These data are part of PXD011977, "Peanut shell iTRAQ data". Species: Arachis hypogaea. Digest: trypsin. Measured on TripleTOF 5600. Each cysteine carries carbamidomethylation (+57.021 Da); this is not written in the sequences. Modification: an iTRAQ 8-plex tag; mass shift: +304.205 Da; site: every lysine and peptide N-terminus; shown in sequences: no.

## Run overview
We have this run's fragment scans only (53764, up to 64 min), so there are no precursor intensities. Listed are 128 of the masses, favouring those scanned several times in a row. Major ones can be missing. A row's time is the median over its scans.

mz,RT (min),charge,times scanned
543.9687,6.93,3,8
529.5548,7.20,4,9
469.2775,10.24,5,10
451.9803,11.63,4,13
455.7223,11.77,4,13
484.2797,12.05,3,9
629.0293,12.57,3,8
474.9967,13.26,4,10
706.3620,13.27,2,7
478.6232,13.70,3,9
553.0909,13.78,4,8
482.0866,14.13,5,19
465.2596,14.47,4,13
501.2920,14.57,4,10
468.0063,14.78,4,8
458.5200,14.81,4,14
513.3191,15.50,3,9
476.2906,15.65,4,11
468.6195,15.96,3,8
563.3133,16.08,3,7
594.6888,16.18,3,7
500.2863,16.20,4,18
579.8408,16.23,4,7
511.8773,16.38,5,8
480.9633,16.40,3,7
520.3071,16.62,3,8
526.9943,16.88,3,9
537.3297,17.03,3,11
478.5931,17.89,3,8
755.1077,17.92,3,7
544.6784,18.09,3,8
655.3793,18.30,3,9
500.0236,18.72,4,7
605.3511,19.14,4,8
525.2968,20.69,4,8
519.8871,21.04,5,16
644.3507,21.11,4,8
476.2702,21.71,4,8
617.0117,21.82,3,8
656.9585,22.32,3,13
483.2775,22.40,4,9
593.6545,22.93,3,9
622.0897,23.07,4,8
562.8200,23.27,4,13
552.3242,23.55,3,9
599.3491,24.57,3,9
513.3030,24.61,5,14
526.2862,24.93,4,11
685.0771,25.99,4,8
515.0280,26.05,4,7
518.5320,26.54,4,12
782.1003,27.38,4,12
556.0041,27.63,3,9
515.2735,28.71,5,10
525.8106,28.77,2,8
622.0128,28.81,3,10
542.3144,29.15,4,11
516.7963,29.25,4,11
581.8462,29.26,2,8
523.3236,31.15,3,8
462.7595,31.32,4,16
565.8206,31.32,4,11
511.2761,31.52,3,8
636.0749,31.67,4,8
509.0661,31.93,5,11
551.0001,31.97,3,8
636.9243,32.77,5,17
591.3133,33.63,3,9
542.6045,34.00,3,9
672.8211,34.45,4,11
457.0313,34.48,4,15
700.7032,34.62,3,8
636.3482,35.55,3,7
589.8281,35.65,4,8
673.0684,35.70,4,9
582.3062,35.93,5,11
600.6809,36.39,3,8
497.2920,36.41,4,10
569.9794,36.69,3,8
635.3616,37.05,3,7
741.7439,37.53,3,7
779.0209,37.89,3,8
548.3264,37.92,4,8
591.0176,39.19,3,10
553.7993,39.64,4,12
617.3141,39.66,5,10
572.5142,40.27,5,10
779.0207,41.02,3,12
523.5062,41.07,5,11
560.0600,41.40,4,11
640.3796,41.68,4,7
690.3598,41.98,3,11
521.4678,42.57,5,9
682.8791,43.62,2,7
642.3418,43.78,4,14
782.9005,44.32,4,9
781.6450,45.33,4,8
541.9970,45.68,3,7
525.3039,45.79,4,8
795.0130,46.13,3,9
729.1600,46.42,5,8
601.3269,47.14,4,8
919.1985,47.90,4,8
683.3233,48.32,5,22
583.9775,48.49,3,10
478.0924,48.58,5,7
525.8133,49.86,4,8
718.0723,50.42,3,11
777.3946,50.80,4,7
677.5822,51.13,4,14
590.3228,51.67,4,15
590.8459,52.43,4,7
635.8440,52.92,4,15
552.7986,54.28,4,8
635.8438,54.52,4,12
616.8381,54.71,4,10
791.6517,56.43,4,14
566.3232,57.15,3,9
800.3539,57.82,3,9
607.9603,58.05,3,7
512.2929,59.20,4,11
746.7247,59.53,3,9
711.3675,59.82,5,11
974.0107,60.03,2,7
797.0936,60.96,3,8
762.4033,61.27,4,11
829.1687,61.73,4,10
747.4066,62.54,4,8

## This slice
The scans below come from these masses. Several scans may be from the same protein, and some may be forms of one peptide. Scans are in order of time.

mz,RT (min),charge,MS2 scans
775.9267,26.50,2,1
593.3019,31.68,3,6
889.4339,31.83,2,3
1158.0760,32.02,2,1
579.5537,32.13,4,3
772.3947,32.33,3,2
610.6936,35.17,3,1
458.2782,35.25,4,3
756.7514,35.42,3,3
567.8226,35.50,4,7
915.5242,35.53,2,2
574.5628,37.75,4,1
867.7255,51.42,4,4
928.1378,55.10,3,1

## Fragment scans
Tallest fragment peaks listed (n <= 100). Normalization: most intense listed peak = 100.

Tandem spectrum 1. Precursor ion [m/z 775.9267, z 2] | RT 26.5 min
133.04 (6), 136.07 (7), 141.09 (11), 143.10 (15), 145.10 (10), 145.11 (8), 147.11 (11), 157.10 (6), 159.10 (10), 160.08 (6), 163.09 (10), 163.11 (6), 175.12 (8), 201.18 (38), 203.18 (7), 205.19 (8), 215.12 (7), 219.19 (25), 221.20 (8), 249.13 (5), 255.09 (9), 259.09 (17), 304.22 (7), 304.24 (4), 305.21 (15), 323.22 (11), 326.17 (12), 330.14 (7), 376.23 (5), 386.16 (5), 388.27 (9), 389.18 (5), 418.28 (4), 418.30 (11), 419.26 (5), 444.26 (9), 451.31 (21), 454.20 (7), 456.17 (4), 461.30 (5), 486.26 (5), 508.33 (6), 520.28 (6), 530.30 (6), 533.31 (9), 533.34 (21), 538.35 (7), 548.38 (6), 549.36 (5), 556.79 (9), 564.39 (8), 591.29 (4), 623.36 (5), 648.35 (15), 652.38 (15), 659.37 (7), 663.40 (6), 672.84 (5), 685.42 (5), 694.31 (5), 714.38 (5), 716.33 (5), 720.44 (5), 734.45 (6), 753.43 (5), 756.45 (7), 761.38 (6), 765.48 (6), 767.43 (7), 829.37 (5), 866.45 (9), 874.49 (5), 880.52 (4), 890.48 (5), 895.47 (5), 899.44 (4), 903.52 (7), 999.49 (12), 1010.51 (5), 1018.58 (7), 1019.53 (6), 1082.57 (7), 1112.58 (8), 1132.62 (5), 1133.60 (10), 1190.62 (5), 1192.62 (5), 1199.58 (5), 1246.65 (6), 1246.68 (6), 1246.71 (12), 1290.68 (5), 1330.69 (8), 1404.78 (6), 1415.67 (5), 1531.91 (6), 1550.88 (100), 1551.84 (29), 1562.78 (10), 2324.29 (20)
Peak identities: 451.31 y1 +K, 538.35 y2 +S, 685.42 y3 +F, 756.45 y4 +A, 903.52 y5 +F, 1133.60 y7 +N[Deamidated]D, 418.30 b1 +L, 648.35 b3 +N[Deamidated]D, 866.45 b5 +FA, 767.43 precursor-NH3²⁺, 305.21 tag ion
Possible peptides:
#1 LN[Deamidated]DFAFSK, moderate
From: Glycine cleavage system P protein (Ahy_B06g085827, A0A444YVR3), if the peptide is right

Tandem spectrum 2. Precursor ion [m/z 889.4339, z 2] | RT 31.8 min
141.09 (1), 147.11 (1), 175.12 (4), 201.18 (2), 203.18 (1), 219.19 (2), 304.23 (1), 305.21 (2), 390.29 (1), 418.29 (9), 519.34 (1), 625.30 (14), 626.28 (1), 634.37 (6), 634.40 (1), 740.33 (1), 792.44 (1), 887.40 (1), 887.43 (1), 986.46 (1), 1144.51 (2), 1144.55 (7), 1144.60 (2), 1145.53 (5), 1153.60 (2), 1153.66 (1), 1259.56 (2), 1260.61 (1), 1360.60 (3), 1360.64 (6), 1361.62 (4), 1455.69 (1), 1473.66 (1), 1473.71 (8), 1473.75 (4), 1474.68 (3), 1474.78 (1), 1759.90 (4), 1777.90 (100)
Peak identities: 175.12 y1 +R, 625.30 y5, 740.33 y6 +D, 887.40 y7 +F, 986.46 y8 +V, 1144.51 y10 +GT, 1259.56 y11 +D, 1360.60 y12 +T, 418.29 b1 +L, 519.34 b2 +T, 634.37 b3 +D, 792.44 b5 +GT, 1153.60 b8 +VFD
Possible peptides:
#1 LTDGTVFDSSFER, very high
From: peptidylprolyl isomerase (Ahy_A04g019837, A0A445DGQ0)

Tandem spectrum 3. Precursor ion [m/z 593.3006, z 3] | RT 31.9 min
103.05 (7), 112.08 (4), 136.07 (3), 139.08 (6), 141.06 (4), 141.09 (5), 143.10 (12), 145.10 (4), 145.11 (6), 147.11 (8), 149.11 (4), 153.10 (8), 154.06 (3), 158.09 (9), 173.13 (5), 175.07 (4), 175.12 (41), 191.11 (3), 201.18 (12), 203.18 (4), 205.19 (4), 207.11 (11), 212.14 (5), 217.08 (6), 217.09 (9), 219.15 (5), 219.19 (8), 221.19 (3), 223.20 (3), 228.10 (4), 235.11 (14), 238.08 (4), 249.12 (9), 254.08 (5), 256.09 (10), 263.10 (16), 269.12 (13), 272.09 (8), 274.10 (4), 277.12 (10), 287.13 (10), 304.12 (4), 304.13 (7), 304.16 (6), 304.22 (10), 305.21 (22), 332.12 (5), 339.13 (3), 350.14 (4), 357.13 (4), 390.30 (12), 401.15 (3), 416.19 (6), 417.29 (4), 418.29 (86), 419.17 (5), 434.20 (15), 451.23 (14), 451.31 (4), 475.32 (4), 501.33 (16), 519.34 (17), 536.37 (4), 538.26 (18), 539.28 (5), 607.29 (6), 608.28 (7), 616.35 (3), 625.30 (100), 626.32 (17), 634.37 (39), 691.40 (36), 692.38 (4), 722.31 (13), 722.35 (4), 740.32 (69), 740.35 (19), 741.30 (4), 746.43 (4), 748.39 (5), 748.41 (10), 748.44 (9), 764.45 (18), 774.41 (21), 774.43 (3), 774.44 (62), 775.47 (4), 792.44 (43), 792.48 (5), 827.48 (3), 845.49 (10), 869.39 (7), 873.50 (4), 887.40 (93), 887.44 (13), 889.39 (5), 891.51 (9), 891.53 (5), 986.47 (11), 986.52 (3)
Same neutral mass as scan 2, in a different charge state and at about the same time. Shared peaks include that scan's b2, b3, b5, y1, y5, y6, y7 and y8.
Peak identities: 175.12 y1 +R, 304.16 y2 +E, 451.23 y3 +F, 538.26 y4 +S, 625.30 y5 +S, 740.32 y6 +D, 887.40 y7 +F, 986.47 y8 +V, 418.29 b1 +L, 519.34 b2 +T, 634.37 b3 +D, 691.40 b4 +G, 792.44 b5 +T, 891.51 b6 +V, 158.09 y1-NH3, 287.13 y2-NH3, 434.20 y3-NH3, 607.29 y5-H2O, 608.28 y5-NH3, 722.31 y6-H2O, 869.39 y7-H2O, 501.33 b2-H2O, 616.35 b3-H2O, 774.43 b5-H2O, 873.50 b6-H2O, 390.30 a1, 764.45 a5, 207.11 internal SF-CO, 235.11 internal SF, 249.12 internal FE-CO, 277.12 internal FE, 350.14 internal FDS
Possible peptides:
#1 LTDGTVFDSSFER, very high
From: peptidylprolyl isomerase (Ahy_A04g019837, A0A445DGQ0)

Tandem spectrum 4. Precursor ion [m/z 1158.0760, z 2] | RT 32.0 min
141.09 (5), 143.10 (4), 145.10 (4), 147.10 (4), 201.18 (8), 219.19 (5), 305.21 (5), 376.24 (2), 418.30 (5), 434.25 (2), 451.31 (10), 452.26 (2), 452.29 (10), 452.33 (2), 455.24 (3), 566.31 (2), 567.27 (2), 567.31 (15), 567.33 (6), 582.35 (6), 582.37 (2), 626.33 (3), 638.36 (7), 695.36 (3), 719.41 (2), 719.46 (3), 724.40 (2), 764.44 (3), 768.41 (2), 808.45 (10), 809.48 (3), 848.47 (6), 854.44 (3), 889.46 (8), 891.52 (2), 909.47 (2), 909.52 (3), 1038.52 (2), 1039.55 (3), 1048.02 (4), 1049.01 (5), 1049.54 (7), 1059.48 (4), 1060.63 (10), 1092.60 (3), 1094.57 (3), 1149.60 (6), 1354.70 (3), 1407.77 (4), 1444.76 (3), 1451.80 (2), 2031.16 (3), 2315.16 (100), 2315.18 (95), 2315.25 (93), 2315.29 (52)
Peak identities: 582.35 y2 +MK, 719.41 y3 +H, 848.47 y4 +E, 1092.60 y6 +MI, 452.29 b1 +F, 567.31 b2 +D, 695.36 b4 +AG, 808.45 b5 +L, 1149.60 precursor-NH3²⁺, 305.21 tag ion
Possible peptides:
#1 FDAGLTEGQMIEHMK, high
From: Glycine cleavage system P protein (Ahy_B06g085827, A0A444YVR3)

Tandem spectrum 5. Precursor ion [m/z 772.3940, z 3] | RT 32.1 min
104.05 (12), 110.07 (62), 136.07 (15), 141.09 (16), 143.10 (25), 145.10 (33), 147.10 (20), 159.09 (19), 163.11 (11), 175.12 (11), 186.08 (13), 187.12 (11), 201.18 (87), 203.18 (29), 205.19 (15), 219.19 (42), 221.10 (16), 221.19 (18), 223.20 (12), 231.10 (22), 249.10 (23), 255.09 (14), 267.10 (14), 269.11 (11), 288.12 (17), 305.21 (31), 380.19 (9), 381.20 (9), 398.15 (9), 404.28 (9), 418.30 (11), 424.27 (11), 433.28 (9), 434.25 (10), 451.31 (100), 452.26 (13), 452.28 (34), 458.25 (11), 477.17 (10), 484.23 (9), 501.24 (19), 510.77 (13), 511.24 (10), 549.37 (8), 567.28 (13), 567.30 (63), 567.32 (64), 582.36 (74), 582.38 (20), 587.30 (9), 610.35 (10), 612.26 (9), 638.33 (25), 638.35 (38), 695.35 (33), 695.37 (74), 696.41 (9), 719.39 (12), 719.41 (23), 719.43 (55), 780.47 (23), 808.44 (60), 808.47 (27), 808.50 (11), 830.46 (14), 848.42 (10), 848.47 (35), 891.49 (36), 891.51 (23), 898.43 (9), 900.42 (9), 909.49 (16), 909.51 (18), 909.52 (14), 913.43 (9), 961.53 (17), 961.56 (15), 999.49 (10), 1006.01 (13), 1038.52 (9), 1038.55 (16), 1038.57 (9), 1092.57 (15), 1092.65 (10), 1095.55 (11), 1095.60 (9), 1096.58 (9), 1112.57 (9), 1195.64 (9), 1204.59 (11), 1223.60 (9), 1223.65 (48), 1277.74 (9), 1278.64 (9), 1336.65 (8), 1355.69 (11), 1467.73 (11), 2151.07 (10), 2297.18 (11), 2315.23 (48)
Same neutral mass as scan 4, in a different charge state and at about the same time. The peaks in common include scan 4's b1, b2, b4, b5, y2, y3 and y4.
Peak identities: 451.31 y1 +K, 582.36 y2 +M, 719.43 y3 +H, 848.47 y4 +E, 961.56 y5 +I, 1092.57 y6 +M, 452.28 b1 +F, 567.30 b2 +D, 638.35 b3 +A, 695.37 b4 +G, 808.44 b5 +L, 909.49 b6 +T, 1038.55 b7 +E, 1095.55 b8 +G, 1223.60 b9 +Q, 1467.73 b11 +MI, 830.46 y4-H2O, 695.35 y9-NH3²⁺, 891.49 b6-H2O, 1336.65 b10-H2O, 610.35 a3, 288.12 internal TEG, 398.15 internal EHM, 104.05 Imm-M, 110.07 Imm-H
Possible peptides:
#1 FDAGLTEGQMIEHMK, very high
From: Glycine cleavage system P protein (Ahy_B06g085827, A0A444YVR3)

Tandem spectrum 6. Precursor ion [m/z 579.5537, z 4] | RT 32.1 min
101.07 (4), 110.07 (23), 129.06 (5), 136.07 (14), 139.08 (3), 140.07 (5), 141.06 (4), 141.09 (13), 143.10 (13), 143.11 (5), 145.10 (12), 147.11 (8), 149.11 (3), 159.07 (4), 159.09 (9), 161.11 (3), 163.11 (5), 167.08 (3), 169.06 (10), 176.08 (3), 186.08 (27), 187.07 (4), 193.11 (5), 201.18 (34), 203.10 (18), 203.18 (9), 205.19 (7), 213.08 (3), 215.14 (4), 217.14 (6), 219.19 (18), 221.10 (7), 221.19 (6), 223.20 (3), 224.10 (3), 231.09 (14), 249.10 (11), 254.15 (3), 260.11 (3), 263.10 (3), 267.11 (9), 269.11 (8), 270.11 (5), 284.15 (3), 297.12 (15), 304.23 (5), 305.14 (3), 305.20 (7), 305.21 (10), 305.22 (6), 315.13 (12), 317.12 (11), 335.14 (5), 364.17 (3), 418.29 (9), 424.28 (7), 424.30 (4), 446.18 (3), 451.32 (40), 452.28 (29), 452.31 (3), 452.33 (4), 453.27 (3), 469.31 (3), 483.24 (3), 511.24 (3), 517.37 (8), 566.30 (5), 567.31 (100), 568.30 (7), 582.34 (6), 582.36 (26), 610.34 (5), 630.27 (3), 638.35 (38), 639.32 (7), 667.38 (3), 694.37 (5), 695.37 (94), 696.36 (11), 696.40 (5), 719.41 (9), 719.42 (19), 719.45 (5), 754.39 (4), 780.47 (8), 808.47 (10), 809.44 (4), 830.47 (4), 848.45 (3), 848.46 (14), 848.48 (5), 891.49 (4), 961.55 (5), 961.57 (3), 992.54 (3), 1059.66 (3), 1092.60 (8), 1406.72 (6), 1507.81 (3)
The same neutral mass as scan 5, in a different charge state and at about the same time. Recurring here: that scan's b2, b3, b4, y1, y2, y3, y4 and y5.
Peak identities: 451.32 y1 +K, 582.36 y2 +M, 719.42 y3 +H, 848.46 y4 +E, 961.55 y5 +I, 1092.60 y6 +M, 1406.72 y9 +EGQ, 754.39 y10²⁺ +T, 452.28 b1 +F, 567.31 b2 +D, 638.35 b3 +A, 695.37 b4 +G, 808.47 b5 +L, 830.47 y4-H2O, 891.49 b6-H2O, 424.28 a1, 610.34 a3, 780.47 a5, 215.14 internal LT, 260.11 internal QM, 269.11 internal HM, 315.13 internal EGQ, 446.18 internal EGQM, 511.24 internal MIEH, 101.07 Imm-Q
Possible peptides:
#1 FDAGLTEGQMIEHMK, very high
From: Glycine cleavage system P protein (Ahy_B06g085827, A0A444YVR3)

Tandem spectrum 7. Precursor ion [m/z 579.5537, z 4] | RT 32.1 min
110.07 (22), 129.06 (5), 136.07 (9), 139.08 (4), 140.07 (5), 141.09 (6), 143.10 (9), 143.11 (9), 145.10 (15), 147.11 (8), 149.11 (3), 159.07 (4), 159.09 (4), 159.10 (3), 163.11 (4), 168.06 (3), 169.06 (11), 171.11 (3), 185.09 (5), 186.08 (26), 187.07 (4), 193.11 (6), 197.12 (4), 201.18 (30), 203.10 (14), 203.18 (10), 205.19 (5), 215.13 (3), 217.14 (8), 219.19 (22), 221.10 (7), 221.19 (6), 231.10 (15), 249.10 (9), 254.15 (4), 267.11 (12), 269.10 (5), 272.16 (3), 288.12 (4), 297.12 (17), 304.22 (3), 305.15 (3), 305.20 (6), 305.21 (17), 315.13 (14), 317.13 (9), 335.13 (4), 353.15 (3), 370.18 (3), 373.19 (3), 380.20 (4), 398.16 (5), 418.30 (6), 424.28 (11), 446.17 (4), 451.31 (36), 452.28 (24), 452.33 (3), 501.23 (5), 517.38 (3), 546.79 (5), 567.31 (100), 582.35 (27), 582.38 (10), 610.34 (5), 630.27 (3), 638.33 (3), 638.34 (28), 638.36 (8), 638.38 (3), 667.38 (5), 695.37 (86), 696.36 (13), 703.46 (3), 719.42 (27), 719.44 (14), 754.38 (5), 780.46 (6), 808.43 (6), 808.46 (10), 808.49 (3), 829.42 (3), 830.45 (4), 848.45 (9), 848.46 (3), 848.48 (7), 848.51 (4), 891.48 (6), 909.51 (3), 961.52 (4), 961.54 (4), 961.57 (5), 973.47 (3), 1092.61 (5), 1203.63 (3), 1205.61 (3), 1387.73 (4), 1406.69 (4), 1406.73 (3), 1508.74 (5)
The same precursor as scan 6 and at about the same time. The peaks in common include scan 6's b4, b5, y1, y2, y3, y4, y5 and y10²⁺.
Peak identities: 451.31 y1 +K, 582.35 y2 +M, 719.42 y3 +H, 848.46 y4 +E, 961.54 y5 +I, 546.79 y6²⁺ +M, 1406.69 y9 +EGQ, 754.38 y10²⁺ +T, 452.28 b1 +F, 567.31 b2 +D, 638.34 b3 +A, 695.37 b4 +G, 808.46 b5 +L, 909.51 b6 +T, 830.45 y4-H2O, 1203.63 y7-NH3, 891.48 b6-H2O, 1205.61 b9-H2O, 424.28 a1, 610.34 a3, 231.10 internal TE, 249.10 internal EH-H2O, 267.11 internal EH, 272.16 internal GLT, 288.12 internal TEG, 317.13 internal GQM, 373.19 internal QMI, 380.20 internal IEH, 446.17 internal EGQM, 110.07 Imm-H, 305.21 tag ion
Possible peptides:
#1 FDAGLTEGQMIEHMK, very high
From: Glycine cleavage system P protein (Ahy_B06g085827, A0A444YVR3)

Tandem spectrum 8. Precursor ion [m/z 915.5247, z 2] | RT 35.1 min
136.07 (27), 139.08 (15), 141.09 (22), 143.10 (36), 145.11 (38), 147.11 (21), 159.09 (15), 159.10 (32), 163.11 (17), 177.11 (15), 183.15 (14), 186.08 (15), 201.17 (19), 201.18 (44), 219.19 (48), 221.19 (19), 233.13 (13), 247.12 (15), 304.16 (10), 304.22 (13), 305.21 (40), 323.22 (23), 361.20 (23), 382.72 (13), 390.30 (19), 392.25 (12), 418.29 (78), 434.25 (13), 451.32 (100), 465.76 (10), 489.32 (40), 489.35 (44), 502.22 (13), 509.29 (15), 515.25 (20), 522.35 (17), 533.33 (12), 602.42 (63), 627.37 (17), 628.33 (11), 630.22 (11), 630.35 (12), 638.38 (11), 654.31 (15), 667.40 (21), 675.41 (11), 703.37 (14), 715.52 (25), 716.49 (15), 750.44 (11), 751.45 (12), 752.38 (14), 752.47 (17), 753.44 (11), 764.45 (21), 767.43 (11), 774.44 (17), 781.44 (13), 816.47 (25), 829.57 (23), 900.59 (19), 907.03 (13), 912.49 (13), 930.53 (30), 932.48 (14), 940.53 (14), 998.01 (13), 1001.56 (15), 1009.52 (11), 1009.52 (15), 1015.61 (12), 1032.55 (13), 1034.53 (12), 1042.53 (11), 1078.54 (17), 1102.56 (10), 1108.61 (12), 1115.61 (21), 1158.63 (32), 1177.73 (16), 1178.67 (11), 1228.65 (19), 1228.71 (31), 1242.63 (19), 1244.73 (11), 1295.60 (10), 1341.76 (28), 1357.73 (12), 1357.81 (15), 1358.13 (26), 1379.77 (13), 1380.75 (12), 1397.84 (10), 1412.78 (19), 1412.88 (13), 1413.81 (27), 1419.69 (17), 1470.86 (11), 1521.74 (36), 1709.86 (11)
Peak identities: 451.32 y1 +K, 522.35 y2 +A, 816.47 y4 +YM, 465.76 y5²⁺ +N, 1228.65 y8 +LNA, 1341.76 y9 +I, 1412.78 y10 +A, 418.29 b1 +I, 602.42 b3 +AI, 900.59 b6 +LNA, 1379.77 b10, 390.30 a1, 907.03 precursor-NH3²⁺
Possible peptides:
#1 IAILNANYMAK, very high
From: Glycine cleavage system P protein (Ahy_B06g085827, A0A444YVR3)

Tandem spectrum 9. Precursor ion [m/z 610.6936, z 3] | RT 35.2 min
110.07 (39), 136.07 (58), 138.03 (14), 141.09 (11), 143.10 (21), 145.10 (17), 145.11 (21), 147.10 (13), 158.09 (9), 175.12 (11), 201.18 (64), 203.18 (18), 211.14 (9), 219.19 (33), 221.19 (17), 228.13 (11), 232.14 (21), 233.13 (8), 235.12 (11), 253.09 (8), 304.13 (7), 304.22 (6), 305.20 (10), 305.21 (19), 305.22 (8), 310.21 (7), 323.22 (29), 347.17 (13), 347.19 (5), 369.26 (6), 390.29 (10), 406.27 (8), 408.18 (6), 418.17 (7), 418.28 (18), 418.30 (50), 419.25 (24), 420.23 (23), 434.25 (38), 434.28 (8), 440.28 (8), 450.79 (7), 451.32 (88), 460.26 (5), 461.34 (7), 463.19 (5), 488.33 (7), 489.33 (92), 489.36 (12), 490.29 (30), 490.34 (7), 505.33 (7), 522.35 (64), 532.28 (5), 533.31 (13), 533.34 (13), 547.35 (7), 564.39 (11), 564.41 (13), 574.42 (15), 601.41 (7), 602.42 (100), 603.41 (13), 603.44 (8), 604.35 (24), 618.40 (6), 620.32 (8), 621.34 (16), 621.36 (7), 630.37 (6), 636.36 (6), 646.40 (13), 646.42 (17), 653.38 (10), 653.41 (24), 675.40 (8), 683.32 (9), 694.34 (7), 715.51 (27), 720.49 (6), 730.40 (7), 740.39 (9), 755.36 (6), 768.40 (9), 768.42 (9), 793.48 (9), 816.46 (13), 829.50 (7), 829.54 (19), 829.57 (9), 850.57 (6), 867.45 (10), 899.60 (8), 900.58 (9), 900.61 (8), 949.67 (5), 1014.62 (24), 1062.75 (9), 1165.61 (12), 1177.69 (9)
Same neutral mass as scan 8, in a different charge state and at about the same time. Shared peaks include that scan's b1, b3, b6, y1, y2 and y4.
Peak identities: 451.32 y1 +K, 522.35 y2 +A, 653.38 y3 +M, 816.46 y4 +Y, 418.30 b1 +I, 489.33 b2 +A, 602.42 b3 +I, 715.51 b4 +L, 829.54 b5 +N, 900.58 b6 +A, 1014.62 b7 +N, 1177.69 b8 +Y, 505.33 y2-NH3, 636.36 y3-NH3, 461.34 a2, 574.42 a3, 136.07 Imm-Y
Possible peptides:
#1 IAILNANYMAK, very high
From: Glycine cleavage system P protein (Ahy_B06g085827, A0A444YVR3)

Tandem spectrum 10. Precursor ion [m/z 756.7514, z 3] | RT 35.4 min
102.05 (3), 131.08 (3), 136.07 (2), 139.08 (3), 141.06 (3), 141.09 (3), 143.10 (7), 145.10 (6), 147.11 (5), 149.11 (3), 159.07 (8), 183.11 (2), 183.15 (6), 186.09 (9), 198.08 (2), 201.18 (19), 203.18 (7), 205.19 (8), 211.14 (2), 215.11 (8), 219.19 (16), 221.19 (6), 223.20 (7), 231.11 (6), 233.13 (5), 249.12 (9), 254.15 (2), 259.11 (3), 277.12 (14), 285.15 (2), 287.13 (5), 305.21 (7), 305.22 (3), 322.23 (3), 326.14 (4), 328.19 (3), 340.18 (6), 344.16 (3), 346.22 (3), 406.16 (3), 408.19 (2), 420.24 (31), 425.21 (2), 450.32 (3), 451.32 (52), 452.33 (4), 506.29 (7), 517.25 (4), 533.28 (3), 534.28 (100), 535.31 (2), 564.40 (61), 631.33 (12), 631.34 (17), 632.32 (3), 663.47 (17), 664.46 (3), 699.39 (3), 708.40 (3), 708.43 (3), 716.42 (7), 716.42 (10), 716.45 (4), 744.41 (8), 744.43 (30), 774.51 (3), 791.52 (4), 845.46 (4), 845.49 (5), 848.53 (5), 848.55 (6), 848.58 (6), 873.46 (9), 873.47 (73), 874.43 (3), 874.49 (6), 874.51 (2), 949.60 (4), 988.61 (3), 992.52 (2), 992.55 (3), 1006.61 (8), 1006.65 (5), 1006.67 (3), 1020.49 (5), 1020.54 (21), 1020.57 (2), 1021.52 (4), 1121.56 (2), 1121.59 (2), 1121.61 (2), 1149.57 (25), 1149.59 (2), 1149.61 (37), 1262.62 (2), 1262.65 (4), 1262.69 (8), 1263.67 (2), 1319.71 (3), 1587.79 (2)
Peak identities: 451.32 y1 +K, 564.40 y2 +I, 663.47 y3 +V, 791.52 y4 +Q, 848.55 y5 +G, 949.60 y6 +T, 1006.61 y7 +G, 420.24 b1 +D, 534.28 b2 +N, 631.34 b3 +P, 744.43 b4 +I, 873.47 b5 +E, 1020.54 b6 +F, 1149.57 b7 +E, 1262.65 b8 +L, 774.51 y4-NH3, 988.61 y7-H2O, 517.25 b2-NH3, 1587.79 b12-H2O, 506.29 a2, 716.42 a4, 183.15 internal PI-CO, 186.09 internal GQ, 211.14 internal PI, 249.12 internal EF-CO, 259.11 internal EF-H2O, 277.12 internal EF, 285.15 internal GQV, 287.13 internal TGQ, 340.18 internal PIE, 406.16 internal EFE
Possible peptides:
#1 DNPIEFELGTGQVIK, very high
From: peptidylprolyl isomerase (Ahy_A04g019837, A0A445DGQ0)

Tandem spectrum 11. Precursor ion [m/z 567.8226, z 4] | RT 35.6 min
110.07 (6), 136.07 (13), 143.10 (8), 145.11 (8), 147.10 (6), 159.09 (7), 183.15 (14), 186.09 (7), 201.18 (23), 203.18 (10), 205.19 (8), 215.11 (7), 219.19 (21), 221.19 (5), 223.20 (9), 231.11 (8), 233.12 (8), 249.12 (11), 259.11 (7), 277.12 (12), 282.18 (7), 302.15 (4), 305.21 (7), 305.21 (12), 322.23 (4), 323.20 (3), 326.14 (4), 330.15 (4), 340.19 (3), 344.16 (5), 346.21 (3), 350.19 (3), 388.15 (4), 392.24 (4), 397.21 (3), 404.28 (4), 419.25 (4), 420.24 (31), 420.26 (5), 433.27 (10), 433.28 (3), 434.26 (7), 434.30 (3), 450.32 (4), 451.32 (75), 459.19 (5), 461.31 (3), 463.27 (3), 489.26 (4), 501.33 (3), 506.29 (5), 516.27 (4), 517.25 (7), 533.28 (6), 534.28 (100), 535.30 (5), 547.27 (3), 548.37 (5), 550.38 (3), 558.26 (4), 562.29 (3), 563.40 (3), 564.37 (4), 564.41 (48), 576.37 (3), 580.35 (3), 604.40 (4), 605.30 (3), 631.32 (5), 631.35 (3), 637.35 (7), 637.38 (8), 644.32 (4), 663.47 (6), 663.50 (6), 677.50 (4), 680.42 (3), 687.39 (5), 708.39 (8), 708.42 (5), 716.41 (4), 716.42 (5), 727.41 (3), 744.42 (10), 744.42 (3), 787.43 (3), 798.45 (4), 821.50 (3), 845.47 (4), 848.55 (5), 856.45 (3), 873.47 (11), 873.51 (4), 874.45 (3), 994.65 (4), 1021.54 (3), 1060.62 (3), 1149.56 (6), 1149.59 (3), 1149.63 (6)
The same neutral mass as scan 10, at another charge and at about the same time. Recurring here: scan 10's b2, b4, b5, b7, y1, y2, y3 and y5.
Peak identities: 451.32 y1 +K, 564.41 y2 +I, 663.47 y3 +V, 848.55 y5 +GQ, 420.24 b1 +D, 534.28 b2 +N, 744.42 b4 +PI, 873.47 b5 +E, 1149.56 b7 +FE, 516.27 b2-H2O, 517.25 b2-NH3, 856.45 b5-NH3, 392.24 a1, 506.29 a2, 716.42 a4, 845.47 a5, 340.19 internal PIE, 344.16 internal GTGQ
Possible peptides:
#1 DNPIEFELGTGQVIK, very high
From: peptidylprolyl isomerase (Ahy_A04g019837, A0A445DGQ0)

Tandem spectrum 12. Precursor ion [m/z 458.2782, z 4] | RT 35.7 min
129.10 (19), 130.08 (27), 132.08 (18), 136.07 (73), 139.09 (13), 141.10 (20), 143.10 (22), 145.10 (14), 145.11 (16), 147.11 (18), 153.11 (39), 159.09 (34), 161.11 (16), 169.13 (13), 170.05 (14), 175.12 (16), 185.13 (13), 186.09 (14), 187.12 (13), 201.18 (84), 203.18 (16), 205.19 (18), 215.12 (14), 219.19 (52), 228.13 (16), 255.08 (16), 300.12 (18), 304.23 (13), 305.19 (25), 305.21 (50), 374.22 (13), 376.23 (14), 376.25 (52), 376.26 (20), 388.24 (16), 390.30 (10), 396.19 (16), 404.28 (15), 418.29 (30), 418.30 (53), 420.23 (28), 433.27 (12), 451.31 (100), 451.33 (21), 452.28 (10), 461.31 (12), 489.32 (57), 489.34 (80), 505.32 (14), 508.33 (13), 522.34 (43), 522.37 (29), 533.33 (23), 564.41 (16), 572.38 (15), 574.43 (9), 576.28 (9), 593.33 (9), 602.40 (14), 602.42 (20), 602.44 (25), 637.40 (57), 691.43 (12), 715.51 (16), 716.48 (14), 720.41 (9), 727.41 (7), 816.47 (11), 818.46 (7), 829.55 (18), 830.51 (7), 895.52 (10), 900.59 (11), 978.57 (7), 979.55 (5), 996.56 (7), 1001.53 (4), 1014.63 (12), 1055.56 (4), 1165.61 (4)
Same neutral mass as scan 9, at another charge. The peaks in common include scan 9's b3, b4, b5, b6, b7, y1, y2 and y4.
Peak identities: 451.31 y1 +K, 522.34 y2 +A, 816.47 y4 +YM, 1001.53 y6 +AN, 418.30 b1 +I, 489.34 b2 +A, 602.42 b3 +I, 715.51 b4 +L, 829.55 b5 +N, 900.59 b6 +A, 1014.63 b7 +N, 505.32 y2-NH3, 390.30 a1, 574.43 a3, 136.07 Imm-Y
Possible peptides:
#1 IAILNANYMAK, very high
From: Glycine cleavage system P protein (Ahy_B06g085827, A0A444YVR3)

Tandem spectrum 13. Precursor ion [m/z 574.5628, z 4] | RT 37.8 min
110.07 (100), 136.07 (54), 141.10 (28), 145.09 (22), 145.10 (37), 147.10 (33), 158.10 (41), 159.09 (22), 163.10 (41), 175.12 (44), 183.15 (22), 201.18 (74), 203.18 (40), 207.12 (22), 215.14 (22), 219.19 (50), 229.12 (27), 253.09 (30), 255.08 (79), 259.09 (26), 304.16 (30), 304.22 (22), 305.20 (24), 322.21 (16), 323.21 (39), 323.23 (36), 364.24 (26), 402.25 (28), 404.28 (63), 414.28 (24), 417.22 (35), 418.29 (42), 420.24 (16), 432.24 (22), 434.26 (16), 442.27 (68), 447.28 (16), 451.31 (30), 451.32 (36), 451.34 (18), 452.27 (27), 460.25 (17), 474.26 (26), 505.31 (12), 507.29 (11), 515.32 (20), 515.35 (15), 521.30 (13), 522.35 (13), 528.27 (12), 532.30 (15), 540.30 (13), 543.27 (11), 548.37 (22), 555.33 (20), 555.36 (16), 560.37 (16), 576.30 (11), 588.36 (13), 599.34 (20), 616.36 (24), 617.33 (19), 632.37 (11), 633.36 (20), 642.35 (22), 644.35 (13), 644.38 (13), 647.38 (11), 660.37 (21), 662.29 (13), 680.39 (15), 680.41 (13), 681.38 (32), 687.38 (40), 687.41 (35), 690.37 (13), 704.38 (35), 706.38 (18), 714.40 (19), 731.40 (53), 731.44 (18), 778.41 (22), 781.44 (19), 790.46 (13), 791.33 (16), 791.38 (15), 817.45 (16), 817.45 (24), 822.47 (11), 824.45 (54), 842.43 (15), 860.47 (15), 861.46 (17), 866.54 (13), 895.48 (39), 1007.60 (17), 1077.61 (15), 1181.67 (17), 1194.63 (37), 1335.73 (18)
Peak identities: 175.12 y1 +R, 402.25 y3 +NL, 515.32 y4 +I, 731.40 y6 +SE, 404.28 b1 +V, 616.36 b3 +PN[Deamidated], 687.38 b4 +A, 824.45 b5 +H, 895.48 b6 +A, 540.30 b8²⁺ +IA, 1194.63 b9 +D, 842.43 y7-H2O, 599.34 b3-NH3, 588.36 a3
Possible peptides:
#1 VPN[Deamidated]AHAIADAAVESEINLR, high
From: Glycine cleavage system P protein (Ahy_B06g085827, A0A444YVR3)

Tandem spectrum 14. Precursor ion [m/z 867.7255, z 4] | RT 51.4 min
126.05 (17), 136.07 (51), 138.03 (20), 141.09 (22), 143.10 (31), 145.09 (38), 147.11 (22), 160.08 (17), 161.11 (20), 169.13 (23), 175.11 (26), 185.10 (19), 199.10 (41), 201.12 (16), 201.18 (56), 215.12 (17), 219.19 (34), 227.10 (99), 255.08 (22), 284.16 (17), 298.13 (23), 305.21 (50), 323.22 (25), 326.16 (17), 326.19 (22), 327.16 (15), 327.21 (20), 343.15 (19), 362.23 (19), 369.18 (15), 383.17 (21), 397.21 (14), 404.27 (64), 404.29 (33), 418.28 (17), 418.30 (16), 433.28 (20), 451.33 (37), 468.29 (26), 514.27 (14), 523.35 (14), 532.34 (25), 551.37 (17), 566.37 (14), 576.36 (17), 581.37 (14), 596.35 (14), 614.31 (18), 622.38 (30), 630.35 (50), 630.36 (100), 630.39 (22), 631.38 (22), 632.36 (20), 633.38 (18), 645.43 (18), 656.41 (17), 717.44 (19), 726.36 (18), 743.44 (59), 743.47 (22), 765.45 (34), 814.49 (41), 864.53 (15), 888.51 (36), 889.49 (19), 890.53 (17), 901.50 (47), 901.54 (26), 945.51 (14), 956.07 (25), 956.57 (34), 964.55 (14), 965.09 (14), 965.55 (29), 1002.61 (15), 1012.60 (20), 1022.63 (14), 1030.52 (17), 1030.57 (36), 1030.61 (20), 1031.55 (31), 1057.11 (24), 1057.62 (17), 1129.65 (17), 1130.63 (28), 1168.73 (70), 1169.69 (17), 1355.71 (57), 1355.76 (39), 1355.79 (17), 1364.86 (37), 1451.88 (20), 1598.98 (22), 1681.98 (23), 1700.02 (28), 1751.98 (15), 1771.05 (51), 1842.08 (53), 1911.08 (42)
Peak identities: 630.36 y6, 743.44 y7 +I, 814.49 y8 +A, 901.50 y9 +S, 1355.71 y13, 622.38 b3 +VFA, 1168.73 b6 +GGK, 1364.86 b8 +PV, 1451.88 b9 +S, 1598.98 b10 +F, 1700.02 b11 +T, 1771.05 b12 +A, 1842.08 b13 +A, 1057.11 b16²⁺ +SLA, 576.36 b6-NH3²⁺, 717.44 b9-H2O²⁺, 1681.98 b11-H2O, 1911.08 b14-H2O, 1012.60 b15-H2O²⁺, 523.35 a2, 284.16 internal PVS, 397.21 internal APEV
Possible peptides:
#1 VFAGGKPVSFTAASLAPEVESAIPSGLTR, high
From: Glycine cleavage system P protein (Ahy_B06g085827, A0A444YVR3)

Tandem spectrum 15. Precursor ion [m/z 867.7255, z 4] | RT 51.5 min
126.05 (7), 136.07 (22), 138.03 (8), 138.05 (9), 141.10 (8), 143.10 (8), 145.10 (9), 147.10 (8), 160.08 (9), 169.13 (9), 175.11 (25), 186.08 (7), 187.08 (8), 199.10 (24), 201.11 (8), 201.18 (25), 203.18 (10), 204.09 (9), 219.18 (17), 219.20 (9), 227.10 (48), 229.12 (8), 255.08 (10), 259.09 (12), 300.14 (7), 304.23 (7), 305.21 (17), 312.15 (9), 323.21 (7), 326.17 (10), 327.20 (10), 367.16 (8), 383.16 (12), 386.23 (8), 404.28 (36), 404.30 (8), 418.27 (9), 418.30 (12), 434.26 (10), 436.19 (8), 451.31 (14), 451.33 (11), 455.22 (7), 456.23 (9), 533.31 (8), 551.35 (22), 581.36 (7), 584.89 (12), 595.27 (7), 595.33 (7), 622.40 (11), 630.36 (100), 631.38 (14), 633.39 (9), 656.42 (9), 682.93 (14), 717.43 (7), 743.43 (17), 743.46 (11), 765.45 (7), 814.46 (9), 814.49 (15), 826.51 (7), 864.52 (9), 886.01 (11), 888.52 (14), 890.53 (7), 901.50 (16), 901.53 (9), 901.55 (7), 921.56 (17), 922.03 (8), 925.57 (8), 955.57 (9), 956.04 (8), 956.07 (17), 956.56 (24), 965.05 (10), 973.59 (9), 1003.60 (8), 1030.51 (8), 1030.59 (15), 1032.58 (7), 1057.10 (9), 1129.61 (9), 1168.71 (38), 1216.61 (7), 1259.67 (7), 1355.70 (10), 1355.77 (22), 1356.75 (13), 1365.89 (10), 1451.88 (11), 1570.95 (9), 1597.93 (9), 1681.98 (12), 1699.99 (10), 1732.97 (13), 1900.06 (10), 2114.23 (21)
Same precursor as scan 14 and at about the same time. Shared peaks include that scan's b9, b11, b16²⁺, y6, y7, y8, y9 and y13.
Peak identities: 533.31 y5, 630.36 y6 +P, 743.43 y7 +I, 814.49 y8 +A, 901.50 y9 +S, 1129.61 y11 +VE, 1355.70 y13 +PE, 404.28 b1 +V, 551.35 b2 +F, 1168.71 b6, 633.39 b7²⁺ +P, 682.93 b8²⁺ +V, 1451.88 b9 +S, 1699.99 b11 +FT, 886.01 b12²⁺ +A, 965.05 b14²⁺ +AS, 1057.10 b16²⁺ +LA, 717.43 b9-H2O²⁺, 1681.98 b11-H2O, 956.04 b14-H2O²⁺, 956.56 b14-NH3²⁺, 305.21 tag ion
Possible peptides:
#1 VFAGGKPVSFTAASLAPEVESAIPSGLTR, very high
From: Glycine cleavage system P protein (Ahy_B06g085827, A0A444YVR3)

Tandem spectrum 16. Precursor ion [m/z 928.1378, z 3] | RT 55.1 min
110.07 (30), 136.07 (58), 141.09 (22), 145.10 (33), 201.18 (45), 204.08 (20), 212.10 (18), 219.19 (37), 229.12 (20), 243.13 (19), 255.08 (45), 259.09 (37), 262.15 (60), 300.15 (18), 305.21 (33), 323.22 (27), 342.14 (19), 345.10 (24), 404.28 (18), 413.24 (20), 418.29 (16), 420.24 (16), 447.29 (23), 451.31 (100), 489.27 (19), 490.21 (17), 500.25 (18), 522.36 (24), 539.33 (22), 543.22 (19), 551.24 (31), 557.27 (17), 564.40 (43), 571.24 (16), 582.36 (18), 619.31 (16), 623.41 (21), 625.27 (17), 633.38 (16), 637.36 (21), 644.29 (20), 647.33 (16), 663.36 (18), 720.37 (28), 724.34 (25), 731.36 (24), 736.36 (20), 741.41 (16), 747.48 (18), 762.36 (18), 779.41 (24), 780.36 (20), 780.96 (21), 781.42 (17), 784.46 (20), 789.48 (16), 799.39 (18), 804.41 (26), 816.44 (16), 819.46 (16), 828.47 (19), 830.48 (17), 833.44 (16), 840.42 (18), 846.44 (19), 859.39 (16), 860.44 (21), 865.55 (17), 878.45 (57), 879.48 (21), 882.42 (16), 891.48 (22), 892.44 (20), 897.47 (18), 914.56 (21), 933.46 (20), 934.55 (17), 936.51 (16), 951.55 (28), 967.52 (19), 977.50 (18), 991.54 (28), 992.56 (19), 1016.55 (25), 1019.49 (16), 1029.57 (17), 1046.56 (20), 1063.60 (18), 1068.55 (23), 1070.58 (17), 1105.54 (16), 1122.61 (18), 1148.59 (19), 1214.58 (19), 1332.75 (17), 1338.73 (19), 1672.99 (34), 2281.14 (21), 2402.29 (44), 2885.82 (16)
Peak identities: none made
Possible peptides: unknown

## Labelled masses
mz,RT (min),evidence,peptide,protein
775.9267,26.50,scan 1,LN[Deamidated]DFAFSK (uncertain),"Glycine cleavage system P protein (A0A444YVR3), if the peptide is right"
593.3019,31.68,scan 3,LTDGTVFDSSFER,peptidylprolyl isomerase (A0A445DGQ0)
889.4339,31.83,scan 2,LTDGTVFDSSFER,peptidylprolyl isomerase (A0A445DGQ0)
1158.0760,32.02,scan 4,FDAGLTEGQMIEHMK,Glycine cleavage system P protein (A0A444YVR3)
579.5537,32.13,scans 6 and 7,FDAGLTEGQMIEHMK,Glycine cleavage system P protein (A0A444YVR3)
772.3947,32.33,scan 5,FDAGLTEGQMIEHMK,Glycine cleavage system P protein (A0A444YVR3)
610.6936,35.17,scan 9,IAILNANYMAK,Glycine cleavage system P protein (A0A444YVR3)
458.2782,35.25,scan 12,IAILNANYMAK,Glycine cleavage system P protein (A0A444YVR3)
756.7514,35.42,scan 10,DNPIEFELGTGQVIK,peptidylprolyl isomerase (A0A445DGQ0)
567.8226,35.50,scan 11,DNPIEFELGTGQVIK,peptidylprolyl isomerase (A0A445DGQ0)
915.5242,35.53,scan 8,IAILNANYMAK,Glycine cleavage system P protein (A0A444YVR3)
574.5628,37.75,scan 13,VPN[Deamidated]AHAIADAAVESEINLR,Glycine cleavage system P protein (A0A444YVR3)
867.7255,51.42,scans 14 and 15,VFAGGKPVSFTAASLAPEVESAIPSGLTR,Glycine cleavage system P protein (A0A444YVR3)
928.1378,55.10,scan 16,unlabelled,-

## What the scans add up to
- Scans 2, 3, 10 and 11: 2 peptides of peptidylprolyl isomerase (Ahy_A04g019837, A0A445DGQ0). These scans cover residues 58-85 of its 147 residues.
- Scans 4, 5, 6, 7, 8, 9, 12, 13, 14 and 15: 4 peptides of Glycine cleavage system P protein (Ahy_B06g085827, A0A444YVR3). These scans cover residues 128-142, 465-483, 509-537 and 857-867 of its 1041 residues. Scan 1 may belong here too.